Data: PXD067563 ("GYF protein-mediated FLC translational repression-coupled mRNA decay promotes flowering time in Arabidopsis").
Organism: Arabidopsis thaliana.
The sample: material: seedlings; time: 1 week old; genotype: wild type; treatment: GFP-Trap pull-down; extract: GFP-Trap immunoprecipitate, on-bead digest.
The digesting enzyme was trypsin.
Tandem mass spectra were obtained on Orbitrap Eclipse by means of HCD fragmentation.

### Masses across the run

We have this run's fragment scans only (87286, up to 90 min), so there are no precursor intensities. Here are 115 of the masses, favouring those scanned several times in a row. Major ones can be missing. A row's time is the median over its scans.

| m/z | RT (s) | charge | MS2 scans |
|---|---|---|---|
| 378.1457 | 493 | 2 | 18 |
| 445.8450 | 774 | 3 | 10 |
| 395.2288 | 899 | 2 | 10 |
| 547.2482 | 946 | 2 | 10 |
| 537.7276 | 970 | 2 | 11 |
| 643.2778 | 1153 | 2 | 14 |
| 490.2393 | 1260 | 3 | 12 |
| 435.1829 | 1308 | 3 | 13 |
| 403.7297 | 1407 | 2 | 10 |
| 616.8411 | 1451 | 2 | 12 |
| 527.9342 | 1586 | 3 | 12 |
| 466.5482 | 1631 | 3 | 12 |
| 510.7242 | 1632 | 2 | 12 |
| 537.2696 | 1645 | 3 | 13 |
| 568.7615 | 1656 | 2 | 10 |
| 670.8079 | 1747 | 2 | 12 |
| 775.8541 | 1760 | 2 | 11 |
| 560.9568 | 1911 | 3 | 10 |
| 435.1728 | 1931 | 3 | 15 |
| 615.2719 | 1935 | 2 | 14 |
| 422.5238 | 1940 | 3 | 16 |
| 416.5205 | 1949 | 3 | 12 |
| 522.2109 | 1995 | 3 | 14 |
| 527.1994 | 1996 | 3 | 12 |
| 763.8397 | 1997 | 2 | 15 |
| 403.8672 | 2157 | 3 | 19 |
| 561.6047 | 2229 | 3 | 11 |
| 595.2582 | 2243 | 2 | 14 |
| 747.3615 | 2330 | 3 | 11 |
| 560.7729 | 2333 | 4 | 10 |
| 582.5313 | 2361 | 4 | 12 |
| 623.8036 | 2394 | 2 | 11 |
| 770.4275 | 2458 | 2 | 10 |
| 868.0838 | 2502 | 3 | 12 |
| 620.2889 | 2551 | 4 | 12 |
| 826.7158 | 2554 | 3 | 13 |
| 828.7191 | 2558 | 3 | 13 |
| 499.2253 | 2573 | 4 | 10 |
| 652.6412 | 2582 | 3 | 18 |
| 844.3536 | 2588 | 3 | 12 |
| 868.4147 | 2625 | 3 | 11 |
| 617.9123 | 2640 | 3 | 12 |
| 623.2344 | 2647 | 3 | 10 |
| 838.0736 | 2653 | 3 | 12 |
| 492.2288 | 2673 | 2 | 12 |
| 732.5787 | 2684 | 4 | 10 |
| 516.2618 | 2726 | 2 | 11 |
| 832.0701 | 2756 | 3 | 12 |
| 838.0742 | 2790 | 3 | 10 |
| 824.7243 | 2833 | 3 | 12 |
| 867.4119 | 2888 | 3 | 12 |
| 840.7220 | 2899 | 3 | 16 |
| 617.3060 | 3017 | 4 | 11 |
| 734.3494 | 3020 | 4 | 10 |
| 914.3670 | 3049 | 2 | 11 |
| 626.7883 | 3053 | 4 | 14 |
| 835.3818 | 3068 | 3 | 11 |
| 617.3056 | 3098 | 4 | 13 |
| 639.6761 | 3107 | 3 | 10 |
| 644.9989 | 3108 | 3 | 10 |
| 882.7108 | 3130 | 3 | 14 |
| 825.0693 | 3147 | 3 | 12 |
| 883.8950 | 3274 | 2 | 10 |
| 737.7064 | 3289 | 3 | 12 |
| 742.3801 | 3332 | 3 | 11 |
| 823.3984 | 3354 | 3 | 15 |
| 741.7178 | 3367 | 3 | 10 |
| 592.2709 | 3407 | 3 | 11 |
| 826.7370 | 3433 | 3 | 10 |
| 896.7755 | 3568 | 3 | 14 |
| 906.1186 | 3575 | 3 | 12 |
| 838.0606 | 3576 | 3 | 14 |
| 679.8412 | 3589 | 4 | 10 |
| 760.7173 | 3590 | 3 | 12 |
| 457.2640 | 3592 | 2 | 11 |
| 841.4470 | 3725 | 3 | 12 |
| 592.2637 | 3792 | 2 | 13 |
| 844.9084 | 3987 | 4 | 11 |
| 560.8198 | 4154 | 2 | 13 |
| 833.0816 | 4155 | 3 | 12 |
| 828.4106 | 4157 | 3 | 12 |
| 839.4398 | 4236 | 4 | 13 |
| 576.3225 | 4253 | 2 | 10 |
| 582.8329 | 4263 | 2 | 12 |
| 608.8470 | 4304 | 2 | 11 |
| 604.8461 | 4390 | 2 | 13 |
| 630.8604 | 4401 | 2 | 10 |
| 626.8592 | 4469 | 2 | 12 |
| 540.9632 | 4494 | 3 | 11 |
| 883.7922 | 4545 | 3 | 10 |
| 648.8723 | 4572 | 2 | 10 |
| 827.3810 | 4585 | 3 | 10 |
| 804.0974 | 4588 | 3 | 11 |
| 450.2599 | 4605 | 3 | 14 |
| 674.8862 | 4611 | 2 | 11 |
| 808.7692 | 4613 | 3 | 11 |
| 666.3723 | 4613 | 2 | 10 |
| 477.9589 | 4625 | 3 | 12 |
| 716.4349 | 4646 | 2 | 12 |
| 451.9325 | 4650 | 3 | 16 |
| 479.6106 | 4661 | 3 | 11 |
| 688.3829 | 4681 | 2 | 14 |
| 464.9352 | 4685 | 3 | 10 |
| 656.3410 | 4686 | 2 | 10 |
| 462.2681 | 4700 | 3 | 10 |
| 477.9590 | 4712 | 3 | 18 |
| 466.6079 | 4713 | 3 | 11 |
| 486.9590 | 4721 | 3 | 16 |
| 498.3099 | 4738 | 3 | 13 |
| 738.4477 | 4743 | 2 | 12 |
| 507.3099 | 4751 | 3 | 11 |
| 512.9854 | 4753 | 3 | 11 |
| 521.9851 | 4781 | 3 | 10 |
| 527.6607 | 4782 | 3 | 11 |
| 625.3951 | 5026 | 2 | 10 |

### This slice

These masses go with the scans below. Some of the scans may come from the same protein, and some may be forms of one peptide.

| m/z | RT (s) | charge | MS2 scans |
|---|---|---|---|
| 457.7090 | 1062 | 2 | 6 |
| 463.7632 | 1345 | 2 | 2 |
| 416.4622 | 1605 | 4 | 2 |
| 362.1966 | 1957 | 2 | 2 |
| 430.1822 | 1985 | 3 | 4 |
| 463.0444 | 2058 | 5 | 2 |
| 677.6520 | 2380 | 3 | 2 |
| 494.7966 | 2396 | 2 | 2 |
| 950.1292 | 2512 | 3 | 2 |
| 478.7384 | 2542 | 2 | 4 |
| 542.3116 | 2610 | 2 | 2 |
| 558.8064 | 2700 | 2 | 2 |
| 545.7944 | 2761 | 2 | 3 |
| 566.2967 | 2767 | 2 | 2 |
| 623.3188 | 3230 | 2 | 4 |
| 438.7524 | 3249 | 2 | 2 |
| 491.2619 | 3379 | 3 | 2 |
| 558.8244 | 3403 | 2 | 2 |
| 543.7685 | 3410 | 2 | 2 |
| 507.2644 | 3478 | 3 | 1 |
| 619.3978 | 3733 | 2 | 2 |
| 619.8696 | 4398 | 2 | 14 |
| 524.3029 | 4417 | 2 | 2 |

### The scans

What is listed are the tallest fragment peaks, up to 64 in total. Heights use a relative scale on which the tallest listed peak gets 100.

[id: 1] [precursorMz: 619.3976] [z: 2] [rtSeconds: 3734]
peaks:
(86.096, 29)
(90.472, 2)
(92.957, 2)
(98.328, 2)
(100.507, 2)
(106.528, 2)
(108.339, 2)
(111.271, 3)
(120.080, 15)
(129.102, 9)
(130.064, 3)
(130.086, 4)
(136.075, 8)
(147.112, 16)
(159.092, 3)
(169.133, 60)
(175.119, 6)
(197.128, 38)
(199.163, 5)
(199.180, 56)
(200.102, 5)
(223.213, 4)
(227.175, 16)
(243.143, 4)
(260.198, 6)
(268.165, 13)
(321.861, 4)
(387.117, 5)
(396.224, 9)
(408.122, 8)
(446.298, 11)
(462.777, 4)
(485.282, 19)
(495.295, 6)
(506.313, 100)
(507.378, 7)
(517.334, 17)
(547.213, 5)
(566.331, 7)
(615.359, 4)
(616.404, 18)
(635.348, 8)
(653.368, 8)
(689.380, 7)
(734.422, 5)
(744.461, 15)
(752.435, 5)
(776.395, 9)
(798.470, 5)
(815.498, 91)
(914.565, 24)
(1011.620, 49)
Best candidate: LIPVAQVASVIK
Estimated confidence: 0.99
Other possibilities: n/a
Protein: Nudix hydrolase 20, chloroplastic (NUDT20, Q8VXZ0)
Peak annotations: y1 (147.112) | y2 (260.198) | y4 (446.298) | y5 (517.334) | y6 (616.404) | y7 (744.461) | y8 (815.498) | y9 (914.565) | y10 (1011.620) | y10^2+ (506.313) | b2 (227.175) | y1-H2O (129.102) | y1-NH3 (130.086) | y8-NH3 (798.470) | a2 (199.180) | int. PV-CO (169.133) | int. PV (197.128) | int. AQ (200.102) | int. PVA (268.165) | int. PVAQ (396.224) | int. PVAQV (495.295) | int. PVAQVA (566.331) | immonium L/I (86.096)

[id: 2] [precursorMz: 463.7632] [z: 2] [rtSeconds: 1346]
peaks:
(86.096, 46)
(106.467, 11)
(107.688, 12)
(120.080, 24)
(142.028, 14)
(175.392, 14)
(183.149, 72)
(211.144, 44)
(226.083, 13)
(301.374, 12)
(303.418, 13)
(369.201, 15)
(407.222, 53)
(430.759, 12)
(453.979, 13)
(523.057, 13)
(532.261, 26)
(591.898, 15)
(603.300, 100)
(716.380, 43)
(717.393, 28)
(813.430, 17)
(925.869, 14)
Best candidate: LPIAYHGR
Estimated confidence: 0.99
Other possibilities: n/a
Protein: Fumarylacetoacetase (FAH, Q8RW90)
Peak annotations: y3 (369.201) | y4 (532.261) | y5 (603.300) | y6 (716.380) | y7 (813.430) | y7^2+ (407.222) | b2 (211.144) | a2 (183.149) | immonium L/I (86.096)

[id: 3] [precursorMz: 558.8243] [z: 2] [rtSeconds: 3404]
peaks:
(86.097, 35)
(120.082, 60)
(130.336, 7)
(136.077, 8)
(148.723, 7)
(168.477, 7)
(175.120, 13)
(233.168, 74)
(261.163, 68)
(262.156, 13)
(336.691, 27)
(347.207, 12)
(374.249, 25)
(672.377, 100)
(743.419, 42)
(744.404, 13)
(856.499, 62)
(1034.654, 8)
Best candidate: FLLAPIDATR
Estimated confidence: 0.99
Other possibilities: n/a
Protein: Plasma membrane fusion protein (At5g42765, F4K329)
Peak annotations: y1 (175.120) | y3 (347.207) | y6 (672.377) | y6^2+ (336.691) | y7 (743.419) | y8 (856.499) | b2 (261.163) | b3 (374.249) | a2 (233.168) | immonium L/I (86.097) | immonium F (120.082)

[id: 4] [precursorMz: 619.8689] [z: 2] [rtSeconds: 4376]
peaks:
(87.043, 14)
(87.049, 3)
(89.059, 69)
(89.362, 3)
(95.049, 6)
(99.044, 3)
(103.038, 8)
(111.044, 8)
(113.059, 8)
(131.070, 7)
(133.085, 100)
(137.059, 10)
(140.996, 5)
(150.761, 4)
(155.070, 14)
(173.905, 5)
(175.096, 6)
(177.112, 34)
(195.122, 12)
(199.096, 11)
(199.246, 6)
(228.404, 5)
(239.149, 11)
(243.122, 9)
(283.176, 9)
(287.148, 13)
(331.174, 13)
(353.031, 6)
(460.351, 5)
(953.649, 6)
Best candidate: not identified

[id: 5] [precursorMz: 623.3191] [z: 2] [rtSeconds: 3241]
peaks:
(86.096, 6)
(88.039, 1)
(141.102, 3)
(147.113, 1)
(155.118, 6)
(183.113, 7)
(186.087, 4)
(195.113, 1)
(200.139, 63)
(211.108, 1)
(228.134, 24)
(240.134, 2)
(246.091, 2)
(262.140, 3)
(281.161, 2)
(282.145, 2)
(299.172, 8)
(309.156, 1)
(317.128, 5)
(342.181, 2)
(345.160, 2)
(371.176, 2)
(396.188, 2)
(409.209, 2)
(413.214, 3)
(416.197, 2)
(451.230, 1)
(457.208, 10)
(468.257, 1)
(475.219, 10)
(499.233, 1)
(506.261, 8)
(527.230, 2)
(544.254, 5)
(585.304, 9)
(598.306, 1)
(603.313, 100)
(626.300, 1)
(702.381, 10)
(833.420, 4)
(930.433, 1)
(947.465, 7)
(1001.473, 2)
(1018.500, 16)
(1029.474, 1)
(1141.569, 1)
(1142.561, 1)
Best candidate: NIANMVPPFDK
Estimated confidence: 0.99
Other possibilities: n/a
Protein: Beta carbonic anhydrase 2, chloroplastic (BCA2, P42737) (or a close relative)
Peak annotations: y1 (147.113) | y2 (262.140) | y3 (409.209) | y4 (506.261) | y5 (603.313) | y6 (702.381) | y7 (833.420) | y8 (947.465) | y9 (1018.500) | b2 (228.134) | b3 (299.172) | b4 (413.214) | b5 (544.254) | y5-H2O (585.304) | y8-NH3 (930.433) | y9-NH3 (1001.473) | b2-NH3 (211.108) | b3-H2O (281.161) | b3-NH3 (282.145) | b4-NH3 (396.188) | b5-NH3 (527.230) | b6-NH3 (626.300) | a2 (200.139) | int. AN (186.087) | int. PP (195.113) | int. NM (246.091) | int. ANM (317.128) | int. PPF (342.181) | int. NMV (345.160) | int. ANMV (416.197) | int. PPFD (457.208) | immonium L/I (86.096) | immonium D (88.039)

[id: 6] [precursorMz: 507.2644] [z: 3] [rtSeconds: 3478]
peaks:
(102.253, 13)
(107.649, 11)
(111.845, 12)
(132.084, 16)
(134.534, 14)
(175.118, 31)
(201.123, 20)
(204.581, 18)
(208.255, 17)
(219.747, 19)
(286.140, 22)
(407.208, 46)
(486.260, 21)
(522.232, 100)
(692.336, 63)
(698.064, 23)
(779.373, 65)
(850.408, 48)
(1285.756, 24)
Best candidate: VTAVDLAASGIDMTR
Estimated confidence: 0.99
Other possibilities: n/a
Protein: Methylesterase 3 (MES3, O80477)
Peak annotations: y1 (175.118) | y3 (407.208) | y4 (522.232) | y6 (692.336) | y7 (779.373) | y8 (850.408) | b2 (201.123) | b5 (486.260) | int. AVD (286.140)

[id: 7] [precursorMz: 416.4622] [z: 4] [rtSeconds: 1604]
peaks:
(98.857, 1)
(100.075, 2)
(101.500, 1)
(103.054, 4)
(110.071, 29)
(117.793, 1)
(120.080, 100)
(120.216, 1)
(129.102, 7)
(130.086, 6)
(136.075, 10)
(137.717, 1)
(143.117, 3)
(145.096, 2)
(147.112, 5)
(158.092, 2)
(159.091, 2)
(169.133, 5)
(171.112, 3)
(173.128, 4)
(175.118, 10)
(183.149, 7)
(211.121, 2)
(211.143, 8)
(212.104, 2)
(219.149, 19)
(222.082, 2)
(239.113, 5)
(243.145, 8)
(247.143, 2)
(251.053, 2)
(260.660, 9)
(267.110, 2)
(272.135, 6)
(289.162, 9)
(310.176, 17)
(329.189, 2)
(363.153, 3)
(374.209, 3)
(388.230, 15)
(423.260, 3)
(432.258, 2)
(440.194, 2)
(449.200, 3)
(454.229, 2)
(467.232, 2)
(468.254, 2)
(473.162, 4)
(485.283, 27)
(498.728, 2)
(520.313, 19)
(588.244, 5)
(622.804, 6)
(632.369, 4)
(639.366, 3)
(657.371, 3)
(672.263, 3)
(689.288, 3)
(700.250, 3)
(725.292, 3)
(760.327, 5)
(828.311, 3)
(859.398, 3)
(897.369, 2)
Best candidate: FVATHESYAHPIYK
Estimated confidence: 0.99
Other possibilities: n/a
Protein: Uncharacterized protein (At5g64250, A0A654GDX4)
Peak annotations: y1 (147.112) | y2 (310.176) | y3 (423.260) | y4 (520.313) | y4^2+ (260.660) | y5 (657.371) | y5^2+ (329.189) | y10^2+ (622.804) | b2 (247.143) | y1-H2O (129.102) | y1-NH3 (130.086) | a2 (219.149) | int. VA-CO (143.117) | int. VA (171.112) | int. PI-CO (183.149) | int. TH-CO (211.121) | int. PI (211.143) | int. TH (239.113) | int. HE (267.110) | int. PIY (374.209) | immonium H (110.071) | immonium F (120.080) | immonium Y (136.075)

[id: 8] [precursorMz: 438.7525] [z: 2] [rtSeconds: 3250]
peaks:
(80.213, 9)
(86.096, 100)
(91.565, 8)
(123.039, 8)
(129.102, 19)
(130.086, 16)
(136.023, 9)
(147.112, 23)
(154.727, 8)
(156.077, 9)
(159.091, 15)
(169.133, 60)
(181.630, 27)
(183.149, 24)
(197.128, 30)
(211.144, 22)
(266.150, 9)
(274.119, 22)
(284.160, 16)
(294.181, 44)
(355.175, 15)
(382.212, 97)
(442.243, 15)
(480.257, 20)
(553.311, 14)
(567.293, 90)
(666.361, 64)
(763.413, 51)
Best candidate: LPVSWFK
Estimated confidence: 0.99
Other possibilities: n/a
Protein: hypothetical protein (AT9943_LOCUS12928, A0A7G2EV96)
Peak annotations: y1 (147.112) | y2 (294.181) | y3 (480.257) | y4 (567.293) | y5 (666.361) | y6 (763.413) | y6^2+ (382.212) | b2 (211.144) | y1-H2O (129.102) | y1-NH3 (130.086) | a2 (183.149) | int. PV-CO (169.133) | int. PV (197.128) | int. PVS-H2O (266.150) | int. SW (274.119) | int. PVS (284.160) | immonium L/I (86.096) | immonium W (159.091)

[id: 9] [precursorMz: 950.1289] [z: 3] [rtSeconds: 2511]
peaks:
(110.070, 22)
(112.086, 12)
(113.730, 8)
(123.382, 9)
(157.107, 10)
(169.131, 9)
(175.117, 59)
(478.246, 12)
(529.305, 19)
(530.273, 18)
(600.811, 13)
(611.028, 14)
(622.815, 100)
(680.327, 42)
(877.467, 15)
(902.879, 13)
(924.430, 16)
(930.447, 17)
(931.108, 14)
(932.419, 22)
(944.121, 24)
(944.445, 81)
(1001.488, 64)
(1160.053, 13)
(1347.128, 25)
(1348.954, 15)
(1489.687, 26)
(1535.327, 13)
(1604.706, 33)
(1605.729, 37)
Best candidate: RPFELVYHGQFDDSRPSSNSPVTGR
Estimated confidence: 0.90
Other possibilities: n/a
Protein: Thioredoxin domain-containing protein (AXX17_At1g22400, A0A178WFY6)
Peak annotations: y1 (175.117) | y5 (529.305) | y10 (1001.488) | y12^2+ (622.815) | y13^2+ (680.327) | y21^2+ (1160.053) | b4 (530.273) | b12 (1489.687) | b15^2+ (924.430) | y1-H2O (157.107) | y15-NH3 (1604.706) | precursor-H2O^3+ (944.121) | precursor-NH3^3+ (944.445) | immonium H (110.070) | immonium R-NH3 (112.086)

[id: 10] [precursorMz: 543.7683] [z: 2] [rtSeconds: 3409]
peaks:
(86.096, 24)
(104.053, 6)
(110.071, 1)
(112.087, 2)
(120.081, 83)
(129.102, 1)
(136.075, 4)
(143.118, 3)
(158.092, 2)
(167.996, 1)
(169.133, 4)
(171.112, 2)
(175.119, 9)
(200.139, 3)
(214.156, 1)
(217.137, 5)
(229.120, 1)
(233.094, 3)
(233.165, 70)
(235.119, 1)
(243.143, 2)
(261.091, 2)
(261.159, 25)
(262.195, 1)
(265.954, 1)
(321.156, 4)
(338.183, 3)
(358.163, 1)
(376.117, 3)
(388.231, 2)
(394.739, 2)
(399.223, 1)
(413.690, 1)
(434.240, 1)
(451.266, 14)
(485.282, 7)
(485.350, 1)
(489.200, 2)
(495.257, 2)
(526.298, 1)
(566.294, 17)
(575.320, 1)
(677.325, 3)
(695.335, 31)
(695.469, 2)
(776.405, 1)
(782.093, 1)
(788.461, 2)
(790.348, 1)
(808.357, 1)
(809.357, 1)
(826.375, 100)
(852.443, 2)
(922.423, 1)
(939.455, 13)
Best candidate: FLMEDLYR
Estimated confidence: 0.99
Other possibilities: n/a
Protein: Pyrophosphate--fructose 6-phosphate 1-phosphotransferase subunit alpha 1 (PFP-ALPHA1, Q9SYP2)
Peak annotations: y1 (175.119) | y2 (338.183) | y3 (451.266) | y4 (566.294) | y5 (695.335) | y6 (826.375) | y6^2+ (413.690) | y7 (939.455) | b2 (261.159) | y1-NH3 (158.092) | y2-NH3 (321.156) | y3-NH3 (434.240) | y5-H2O (677.325) | y6-NH3 (809.357) | a2 (233.165) | int. DL (229.120) | int. ME-CO (233.094) | int. ME (261.091) | int. EDL (358.163) | int. MED (376.117) | int. LMED (489.200) | immonium L/I (86.096) | immonium M (104.053) | immonium R-NH3 (112.087) | immonium F (120.081) | immonium Y (136.075)

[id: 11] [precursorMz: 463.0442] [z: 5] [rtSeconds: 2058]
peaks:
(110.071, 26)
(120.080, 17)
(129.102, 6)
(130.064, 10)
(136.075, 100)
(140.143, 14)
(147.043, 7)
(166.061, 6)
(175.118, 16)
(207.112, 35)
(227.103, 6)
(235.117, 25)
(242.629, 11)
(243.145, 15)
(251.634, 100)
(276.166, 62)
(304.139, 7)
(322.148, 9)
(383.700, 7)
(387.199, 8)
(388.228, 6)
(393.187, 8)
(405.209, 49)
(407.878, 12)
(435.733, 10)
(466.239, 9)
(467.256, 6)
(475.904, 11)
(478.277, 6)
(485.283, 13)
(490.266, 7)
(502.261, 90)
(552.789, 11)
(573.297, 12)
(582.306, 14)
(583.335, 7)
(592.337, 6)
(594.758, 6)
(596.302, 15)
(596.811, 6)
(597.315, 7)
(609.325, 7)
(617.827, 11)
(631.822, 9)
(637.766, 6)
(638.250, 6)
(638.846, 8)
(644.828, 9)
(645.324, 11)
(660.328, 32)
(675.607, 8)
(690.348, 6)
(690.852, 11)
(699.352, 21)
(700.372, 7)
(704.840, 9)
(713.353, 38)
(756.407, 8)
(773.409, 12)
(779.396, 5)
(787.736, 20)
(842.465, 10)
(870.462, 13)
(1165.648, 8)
Best candidate: YASPHPILASHNHILSAPETR
Estimated confidence: 0.99
Other possibilities: n/a
Protein: Probable mitochondrial-processing peptidase subunit beta, mitochondrial (MPPbeta, Q42290)
Peak annotations: y1 (175.118) | y2 (276.166) | y3 (405.209) | y4 (502.261) | y4^2+ (251.634) | y5 (573.297) | y6 (660.328) | y7 (773.409) | b7^2+ (383.700) | b12^2+ (644.828) | b13^2+ (713.353) | b13^3+ (475.904) | y3-H2O (387.199) | y4-H2O^2+ (242.629) | b13-NH3^2+ (704.840) | a2 (207.112) | int. PE (227.103) | int. PH (235.117) | int. SPH-H2O (304.139) | int. SPH (322.148) | int. ASPH (393.187) | int. NHIL (478.277) | immonium H (110.071) | immonium Y (136.075) | b12^2+ isotope (645.324)

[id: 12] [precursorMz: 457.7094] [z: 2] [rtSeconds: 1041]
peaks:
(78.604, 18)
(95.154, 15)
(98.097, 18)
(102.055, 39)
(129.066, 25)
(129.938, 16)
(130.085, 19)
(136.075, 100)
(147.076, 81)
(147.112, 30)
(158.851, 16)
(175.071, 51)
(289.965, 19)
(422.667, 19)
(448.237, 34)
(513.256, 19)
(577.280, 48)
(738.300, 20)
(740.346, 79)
Best candidate: unidentified

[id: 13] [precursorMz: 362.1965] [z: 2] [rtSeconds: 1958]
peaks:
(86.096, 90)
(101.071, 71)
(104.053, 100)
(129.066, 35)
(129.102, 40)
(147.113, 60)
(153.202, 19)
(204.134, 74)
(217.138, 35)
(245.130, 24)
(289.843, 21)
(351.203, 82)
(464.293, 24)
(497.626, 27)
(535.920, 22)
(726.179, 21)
Best candidate: GAMLFGK
Estimated confidence: 0.99
Other possibilities: n/a
Protein: Polypyrimidine tract-binding protein homolog 3 (At1g43190, Q6ICX4)
Peak annotations: y1 (147.113) | y2 (204.134) | y3 (351.203) | y4 (464.293) | b2 (129.066) | y1-H2O (129.102) | a2 (101.071) | int. ML-CO (217.138) | int. ML (245.130) | immonium L/I (86.096) | immonium M (104.053)

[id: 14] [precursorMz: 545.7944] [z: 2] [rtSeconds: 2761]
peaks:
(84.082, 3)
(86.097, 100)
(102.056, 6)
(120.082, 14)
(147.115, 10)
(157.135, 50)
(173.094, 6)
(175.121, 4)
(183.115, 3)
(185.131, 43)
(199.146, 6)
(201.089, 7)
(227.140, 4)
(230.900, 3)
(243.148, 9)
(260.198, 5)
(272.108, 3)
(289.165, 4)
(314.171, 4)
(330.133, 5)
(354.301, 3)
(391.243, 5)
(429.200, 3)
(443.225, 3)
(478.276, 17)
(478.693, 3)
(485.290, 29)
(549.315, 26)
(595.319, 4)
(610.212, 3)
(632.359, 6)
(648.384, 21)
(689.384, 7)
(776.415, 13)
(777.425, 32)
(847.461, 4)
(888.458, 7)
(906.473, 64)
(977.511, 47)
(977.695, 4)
Best candidate: IAEEVASMLK
Estimated confidence: 0.99
Other possibilities: n/a
Protein: At5g45170 (At5g45170, Q6NMA9)
Peak annotations: y1 (147.115) | y2 (260.198) | y3 (391.243) | y4 (478.276) | y5 (549.315) | y6 (648.384) | y7 (777.425) | y8 (906.473) | y9 (977.511) | b2 (185.131) | b3 (314.171) | b4 (443.225) | y8-H2O (888.458) | b6-H2O (595.319) | a2 (157.135) | int. AE-CO (173.094) | int. AE (201.089) | int. AEE (330.133) | immonium K-NH3 (84.082) | immonium L/I (86.097) | immonium E (102.056)

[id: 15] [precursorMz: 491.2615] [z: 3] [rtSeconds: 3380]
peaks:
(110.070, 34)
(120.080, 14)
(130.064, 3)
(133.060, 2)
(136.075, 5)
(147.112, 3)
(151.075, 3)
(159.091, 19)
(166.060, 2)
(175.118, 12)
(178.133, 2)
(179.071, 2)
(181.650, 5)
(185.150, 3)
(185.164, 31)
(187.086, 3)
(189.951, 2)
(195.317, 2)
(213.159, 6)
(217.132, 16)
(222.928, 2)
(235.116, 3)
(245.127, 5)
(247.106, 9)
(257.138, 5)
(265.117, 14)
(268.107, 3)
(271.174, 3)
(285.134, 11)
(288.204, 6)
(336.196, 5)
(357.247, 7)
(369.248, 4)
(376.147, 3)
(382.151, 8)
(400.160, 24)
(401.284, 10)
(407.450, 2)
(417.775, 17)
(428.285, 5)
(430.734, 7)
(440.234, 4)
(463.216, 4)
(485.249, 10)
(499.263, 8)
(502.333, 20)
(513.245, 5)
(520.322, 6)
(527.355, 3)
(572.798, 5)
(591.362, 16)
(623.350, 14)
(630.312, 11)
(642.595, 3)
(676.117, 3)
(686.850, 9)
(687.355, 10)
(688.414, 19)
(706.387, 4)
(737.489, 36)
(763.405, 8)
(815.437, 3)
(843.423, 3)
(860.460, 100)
Best candidate: VLDFHPGDAFVVR
Estimated confidence: 0.99
Other possibilities: n/a
Protein: Beta carbonic anhydrase 2, chloroplastic (BCA2, P42737)
Peak annotations: y1 (175.118) | y4 (520.322) | y5 (591.362) | y6 (706.387) | y7 (763.405) | y8 (860.460) | y8^2+ (430.734) | y9^2+ (499.263) | y10^2+ (572.798) | y11^2+ (630.312) | y12^2+ (686.850) | b2 (213.159) | y8-NH3 (843.423) | a2 (185.164) | int. FH-CO (257.138) | int. FH (285.134) | int. DFH (400.160) | int. LDFH (513.245) | immonium H (110.070) | immonium F (120.080) | y12^2+ isotope (687.355)

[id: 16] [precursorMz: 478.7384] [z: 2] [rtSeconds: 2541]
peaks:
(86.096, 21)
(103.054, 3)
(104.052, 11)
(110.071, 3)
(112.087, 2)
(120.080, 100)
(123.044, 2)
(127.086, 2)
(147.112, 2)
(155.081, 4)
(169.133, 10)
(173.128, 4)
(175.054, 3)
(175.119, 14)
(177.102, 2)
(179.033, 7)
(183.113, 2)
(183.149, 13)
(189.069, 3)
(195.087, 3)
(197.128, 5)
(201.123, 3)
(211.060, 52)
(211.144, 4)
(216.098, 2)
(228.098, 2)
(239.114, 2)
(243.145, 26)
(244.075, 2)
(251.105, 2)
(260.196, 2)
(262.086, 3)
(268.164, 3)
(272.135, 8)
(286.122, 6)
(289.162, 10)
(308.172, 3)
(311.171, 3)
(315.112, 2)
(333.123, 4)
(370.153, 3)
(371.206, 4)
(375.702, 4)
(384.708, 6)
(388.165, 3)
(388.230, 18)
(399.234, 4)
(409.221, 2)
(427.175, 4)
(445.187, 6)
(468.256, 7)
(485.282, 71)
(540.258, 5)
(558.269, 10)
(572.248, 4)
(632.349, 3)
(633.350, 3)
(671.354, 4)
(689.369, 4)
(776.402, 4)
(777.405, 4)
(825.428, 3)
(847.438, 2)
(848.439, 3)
Best candidate: MGPILGHTM
Estimated confidence: 0.98
Other possibilities: n/a
Protein: Large ribosomal subunit protein uL23cz/uL23cy (rpl23-A, P61845)
Peak annotations: y2 (251.105) | y3 (388.165) | y4 (445.187) | y5 (558.269) | y6 (671.354) | y7^2+ (384.708) | y8 (825.428) | b2 (189.069) | b3 (286.122) | y3-H2O (370.153) | y4-H2O (427.175) | y5-H2O (540.258) | y7-H2O^2+ (375.702) | immonium L/I (86.096) | immonium M (104.052) | immonium H (110.071)

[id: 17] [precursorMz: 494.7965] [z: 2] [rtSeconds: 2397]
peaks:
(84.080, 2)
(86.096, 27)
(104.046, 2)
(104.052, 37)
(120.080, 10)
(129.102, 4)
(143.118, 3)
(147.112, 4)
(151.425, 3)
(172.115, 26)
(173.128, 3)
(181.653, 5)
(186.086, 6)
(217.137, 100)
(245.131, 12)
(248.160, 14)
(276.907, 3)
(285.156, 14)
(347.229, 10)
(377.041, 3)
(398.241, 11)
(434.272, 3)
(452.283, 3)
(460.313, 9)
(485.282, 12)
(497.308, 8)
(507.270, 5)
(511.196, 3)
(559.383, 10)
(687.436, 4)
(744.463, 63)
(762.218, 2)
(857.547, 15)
Best candidate: MLGQVLVTK
Estimated confidence: 0.99
Other possibilities: n/a
Protein: Succinate--CoA ligase [ADP-forming] subunit beta, mitochondrial (At2g20420, O82662)
Peak annotations: y1 (147.112) | y2 (248.160) | y3 (347.229) | y4 (460.313) | y5 (559.383) | y6 (687.436) | y7 (744.463) | y8 (857.547) | b2 (245.131) | y1-H2O (129.102) | a2 (217.137) | int. GQ (186.086) | int. GQV (285.156) | int. LGQV (398.241) | immonium K-NH3 (84.080) | immonium L/I (86.096) | immonium M (104.052)

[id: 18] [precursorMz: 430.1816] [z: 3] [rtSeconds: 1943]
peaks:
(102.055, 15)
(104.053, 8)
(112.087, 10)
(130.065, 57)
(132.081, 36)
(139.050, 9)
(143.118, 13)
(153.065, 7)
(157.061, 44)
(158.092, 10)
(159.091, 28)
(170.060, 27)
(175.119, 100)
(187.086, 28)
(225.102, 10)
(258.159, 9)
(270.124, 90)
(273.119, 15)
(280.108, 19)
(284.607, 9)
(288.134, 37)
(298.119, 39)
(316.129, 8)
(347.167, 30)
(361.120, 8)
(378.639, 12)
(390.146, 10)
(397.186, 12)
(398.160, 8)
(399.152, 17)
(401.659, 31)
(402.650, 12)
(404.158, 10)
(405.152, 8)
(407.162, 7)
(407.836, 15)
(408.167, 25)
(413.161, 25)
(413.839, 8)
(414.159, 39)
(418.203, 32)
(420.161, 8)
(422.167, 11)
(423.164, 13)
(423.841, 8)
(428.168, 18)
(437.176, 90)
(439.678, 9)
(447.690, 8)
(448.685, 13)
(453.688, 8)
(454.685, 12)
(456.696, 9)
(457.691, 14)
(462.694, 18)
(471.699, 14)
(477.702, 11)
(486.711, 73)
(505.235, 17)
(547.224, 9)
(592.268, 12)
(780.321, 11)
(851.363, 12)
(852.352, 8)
Best candidate: no reliable match

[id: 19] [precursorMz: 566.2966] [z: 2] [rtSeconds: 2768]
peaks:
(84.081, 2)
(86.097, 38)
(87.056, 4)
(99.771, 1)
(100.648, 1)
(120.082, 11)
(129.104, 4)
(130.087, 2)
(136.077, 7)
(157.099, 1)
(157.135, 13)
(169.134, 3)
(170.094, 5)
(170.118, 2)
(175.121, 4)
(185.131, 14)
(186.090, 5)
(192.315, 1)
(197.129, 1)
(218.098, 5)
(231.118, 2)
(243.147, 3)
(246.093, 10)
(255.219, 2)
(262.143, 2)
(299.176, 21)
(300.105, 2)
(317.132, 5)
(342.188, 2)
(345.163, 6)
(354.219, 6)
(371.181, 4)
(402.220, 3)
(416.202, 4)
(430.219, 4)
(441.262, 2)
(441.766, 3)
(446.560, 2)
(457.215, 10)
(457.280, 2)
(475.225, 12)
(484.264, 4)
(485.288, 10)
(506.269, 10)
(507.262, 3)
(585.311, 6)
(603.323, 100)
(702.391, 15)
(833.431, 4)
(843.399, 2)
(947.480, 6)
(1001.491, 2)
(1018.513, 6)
Against scan 5, the neutral mass is about 114.05 Da lighter. Shared peaks include that scan's y2, y4, y5, y6, y7, y8 and y9. Moved by the same mass: that scan's b3 to 185.131 (b2 here), b4 to 299.176 (b3 here), b5 to 430.219 (b4 here).
Best candidate: IANMVPPFDK
Estimated confidence: 0.99
Other possibilities: n/a
Protein: Beta carbonic anhydrase 2, chloroplastic (BCA2, P42737) (or a close relative)
Peak annotations: y2 (262.143) | y4 (506.269) | y5 (603.323) | y6 (702.391) | y7 (833.431) | y8 (947.480) | y9 (1018.513) | b2 (185.131) | b3 (299.176) | b4 (430.219) | y1-H2O (129.104) | y1-NH3 (130.087) | y5-H2O (585.311) | y9-NH3 (1001.491) | a2 (157.135) | a4 (402.220) | int. VP-CO (169.134) | int. AN (186.090) | int. VP (197.129) | int. NM-CO (218.098) | int. MV (231.118) | int. NM (246.093) | int. ANM (317.132) | int. PPF (342.188) | int. NMV (345.163) | int. ANMV (416.202) | int. PPFD (457.215) | immonium K-NH3 (84.081) | immonium L/I (86.097) | immonium N (87.056) | immonium F (120.082)

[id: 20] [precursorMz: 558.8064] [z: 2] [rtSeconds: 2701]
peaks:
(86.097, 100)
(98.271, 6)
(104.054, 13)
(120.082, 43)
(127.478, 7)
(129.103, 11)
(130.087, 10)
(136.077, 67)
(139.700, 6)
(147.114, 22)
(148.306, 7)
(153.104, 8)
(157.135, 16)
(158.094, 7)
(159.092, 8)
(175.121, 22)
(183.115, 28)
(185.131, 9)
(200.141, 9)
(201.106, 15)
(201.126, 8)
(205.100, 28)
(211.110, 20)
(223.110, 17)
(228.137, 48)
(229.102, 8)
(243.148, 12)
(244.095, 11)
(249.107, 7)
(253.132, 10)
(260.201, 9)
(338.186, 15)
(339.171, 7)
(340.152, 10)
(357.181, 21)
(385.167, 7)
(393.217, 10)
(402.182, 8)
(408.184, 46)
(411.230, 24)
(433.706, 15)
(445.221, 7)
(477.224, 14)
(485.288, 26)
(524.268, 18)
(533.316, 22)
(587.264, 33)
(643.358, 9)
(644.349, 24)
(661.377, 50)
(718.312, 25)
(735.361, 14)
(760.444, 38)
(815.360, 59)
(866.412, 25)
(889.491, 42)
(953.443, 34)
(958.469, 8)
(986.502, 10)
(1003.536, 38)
Best candidate: LNEVQSWIK
Estimated confidence: 0.99
Other possibilities: n/a
Protein: Methionine--tRNA ligase, chloroplastic/mitochondrial (OVA1, Q9M2T9)
Peak annotations: y1 (147.114) | y2 (260.201) | y4 (533.316) | y5 (661.377) | y6 (760.444) | y7 (889.491) | y8 (1003.536) | b2 (228.137) | b3 (357.181) | y1-H2O (129.103) | y1-NH3 (130.087) | y5-H2O (643.358) | y5-NH3 (644.349) | y8-NH3 (986.502) | b2-NH3 (211.110) | b3-H2O (339.171) | b3-NH3 (340.152) | a2 (200.141) | int. QSW (402.182) | immonium L/I (86.097) | immonium W (159.092)

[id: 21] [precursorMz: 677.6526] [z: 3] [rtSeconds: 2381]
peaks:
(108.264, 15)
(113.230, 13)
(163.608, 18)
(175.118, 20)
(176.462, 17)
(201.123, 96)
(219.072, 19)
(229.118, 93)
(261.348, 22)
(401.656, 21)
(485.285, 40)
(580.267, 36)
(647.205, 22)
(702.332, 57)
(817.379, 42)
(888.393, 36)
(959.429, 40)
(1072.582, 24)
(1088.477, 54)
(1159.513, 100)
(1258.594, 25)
Best candidate: VELGDGTTVAEAADSHTMAR
Estimated confidence: 0.90
Other possibilities: n/a
Protein: Pyrophosphate--fructose 6-phosphate 1-phosphotransferase subunit alpha 1 (PFP-ALPHA1, Q9SYP2)
Peak annotations: y1 (175.118) | y6 (702.332) | y8 (888.393) | y9 (959.429) | y10 (1088.477) | y11 (1159.513) | y11^2+ (580.267) | y12 (1258.594) | b2 (229.118) | a2 (201.123)

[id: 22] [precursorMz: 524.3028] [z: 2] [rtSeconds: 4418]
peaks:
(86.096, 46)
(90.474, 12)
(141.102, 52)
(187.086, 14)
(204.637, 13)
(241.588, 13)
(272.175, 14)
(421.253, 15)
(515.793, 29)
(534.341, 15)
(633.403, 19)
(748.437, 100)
Best candidate: LWDVLVFR
Estimated confidence: 0.99
Other possibilities: n/a
Protein: Long chain acyl-CoA synthetase 9, chloroplastic (LACS9, Q9CAP8)
Peak annotations: y3 (421.253) | y4 (534.341) | y5 (633.403) | y6 (748.437) | a2 (272.175) | precursor-NH3^2+ (515.793) | immonium L/I (86.096)

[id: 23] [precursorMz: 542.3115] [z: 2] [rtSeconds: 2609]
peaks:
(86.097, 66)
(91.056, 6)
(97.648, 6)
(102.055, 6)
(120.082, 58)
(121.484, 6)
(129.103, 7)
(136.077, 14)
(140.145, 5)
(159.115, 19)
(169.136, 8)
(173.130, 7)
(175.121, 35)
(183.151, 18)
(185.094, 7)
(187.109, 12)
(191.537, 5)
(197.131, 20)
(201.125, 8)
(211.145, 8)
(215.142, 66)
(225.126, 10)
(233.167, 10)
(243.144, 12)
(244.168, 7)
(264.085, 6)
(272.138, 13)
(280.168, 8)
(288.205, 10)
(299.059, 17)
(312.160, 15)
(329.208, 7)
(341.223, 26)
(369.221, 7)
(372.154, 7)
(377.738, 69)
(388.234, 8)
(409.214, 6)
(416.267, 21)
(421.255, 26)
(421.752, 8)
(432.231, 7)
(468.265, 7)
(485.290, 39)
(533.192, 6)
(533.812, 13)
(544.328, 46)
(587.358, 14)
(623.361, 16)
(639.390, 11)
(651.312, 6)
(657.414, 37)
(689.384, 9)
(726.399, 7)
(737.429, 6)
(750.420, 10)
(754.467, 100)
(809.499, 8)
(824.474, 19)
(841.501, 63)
Best candidate: ELSPLQQLR
Estimated confidence: 0.99
Other possibilities: n/a
Protein: Pyrophosphate--fructose 6-phosphate 1-phosphotransferase subunit alpha 1 (PFP-ALPHA1, Q9SYP2) (or a close relative)
Peak annotations: y1 (175.121) | y2 (288.205) | y3 (416.267) | y4 (544.328) | y5 (657.414) | y5^2+ (329.208) | y6 (754.467) | y6^2+ (377.738) | y7 (841.501) | y7^2+ (421.255) | y6-NH3^2+ (369.221) | y7-NH3 (824.474) | b2-H2O (225.126) | b3-H2O (312.160) | b4-H2O (409.214) | a1 (102.055) | a2 (215.142) | precursor-NH3^2+ (533.812) | int. LS-CO (173.130) | int. PL-CO (183.151) | int. SP (185.094) | int. LS (201.125) | int. PL (211.145) | immonium L/I (86.097)

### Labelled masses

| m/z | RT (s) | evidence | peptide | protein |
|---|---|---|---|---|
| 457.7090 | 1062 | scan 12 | unknown | - |
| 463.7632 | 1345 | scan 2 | LPIAYHGR | FAH |
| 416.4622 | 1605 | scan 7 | FVATHESYAHPIYK | Uncharacterized protein (A0A654GDX4) |
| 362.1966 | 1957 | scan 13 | GAMLFGK | At1g43190 |
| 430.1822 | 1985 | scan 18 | unknown | - |
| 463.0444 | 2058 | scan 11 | YASPHPILASHNHILSAPETR | MPPbeta |
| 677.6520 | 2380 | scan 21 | VELGDGTTVAEAADSHTMAR | PFP-ALPHA1 |
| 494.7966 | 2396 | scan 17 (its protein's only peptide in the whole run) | MLGQVLVTK | At2g20420 (rests on one peptide) |
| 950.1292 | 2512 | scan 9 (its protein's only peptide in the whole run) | RPFELVYHGQFDDSRPSSNSPVTGR | Thioredoxin domain-containing protein (A0A178WFY6) (rests on one peptide) |
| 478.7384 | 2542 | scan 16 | MGPILGHTM | rpl23-A |
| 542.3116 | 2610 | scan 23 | ELSPLQQLR | PFP-ALPHA1 (or a close relative) |
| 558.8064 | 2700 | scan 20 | LNEVQSWIK | OVA1 |
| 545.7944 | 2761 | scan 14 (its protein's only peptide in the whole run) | IAEEVASMLK | At5g45170 (Q6NMA9) (rests on one peptide) |
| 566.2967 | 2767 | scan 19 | IANMVPPFDK | BCA2 (or a close relative) |
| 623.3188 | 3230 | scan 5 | NIANMVPPFDK | BCA2 (or a close relative) |
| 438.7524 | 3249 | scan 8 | LPVSWFK | hypothetical protein (A0A7G2EV96) |
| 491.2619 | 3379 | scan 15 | VLDFHPGDAFVVR | BCA2 |
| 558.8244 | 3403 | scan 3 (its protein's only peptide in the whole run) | FLLAPIDATR | Plasma membrane fusion protein (F4K329) (rests on one peptide) |
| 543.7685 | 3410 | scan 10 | FLMEDLYR | PFP-ALPHA1 |
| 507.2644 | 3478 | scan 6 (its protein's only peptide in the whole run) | VTAVDLAASGIDMTR | MES3 (rests on one peptide) |
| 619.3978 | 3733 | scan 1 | LIPVAQVASVIK | NUDT20 |
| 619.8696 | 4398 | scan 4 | unknown | - |
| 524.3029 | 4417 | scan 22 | LWDVLVFR | LACS9 |

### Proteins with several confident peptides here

- Scans 5, 15 and 19: 3 peptides of Beta carbonic anhydrase 2, chloroplastic (BCA2, P42737). These scans cover residues 172-195 of its 331 residues. 2 of the peptides could also come from a close relative.
- Scans 10, 21 and 23: 3 peptides of Pyrophosphate--fructose 6-phosphate 1-phosphotransferase subunit alpha 1 (PFP-ALPHA1, Q9SYP2). These scans cover residues 10-18, 36-55 and 531-538 of its 614 residues. 1 of the peptides could also come from a close relative.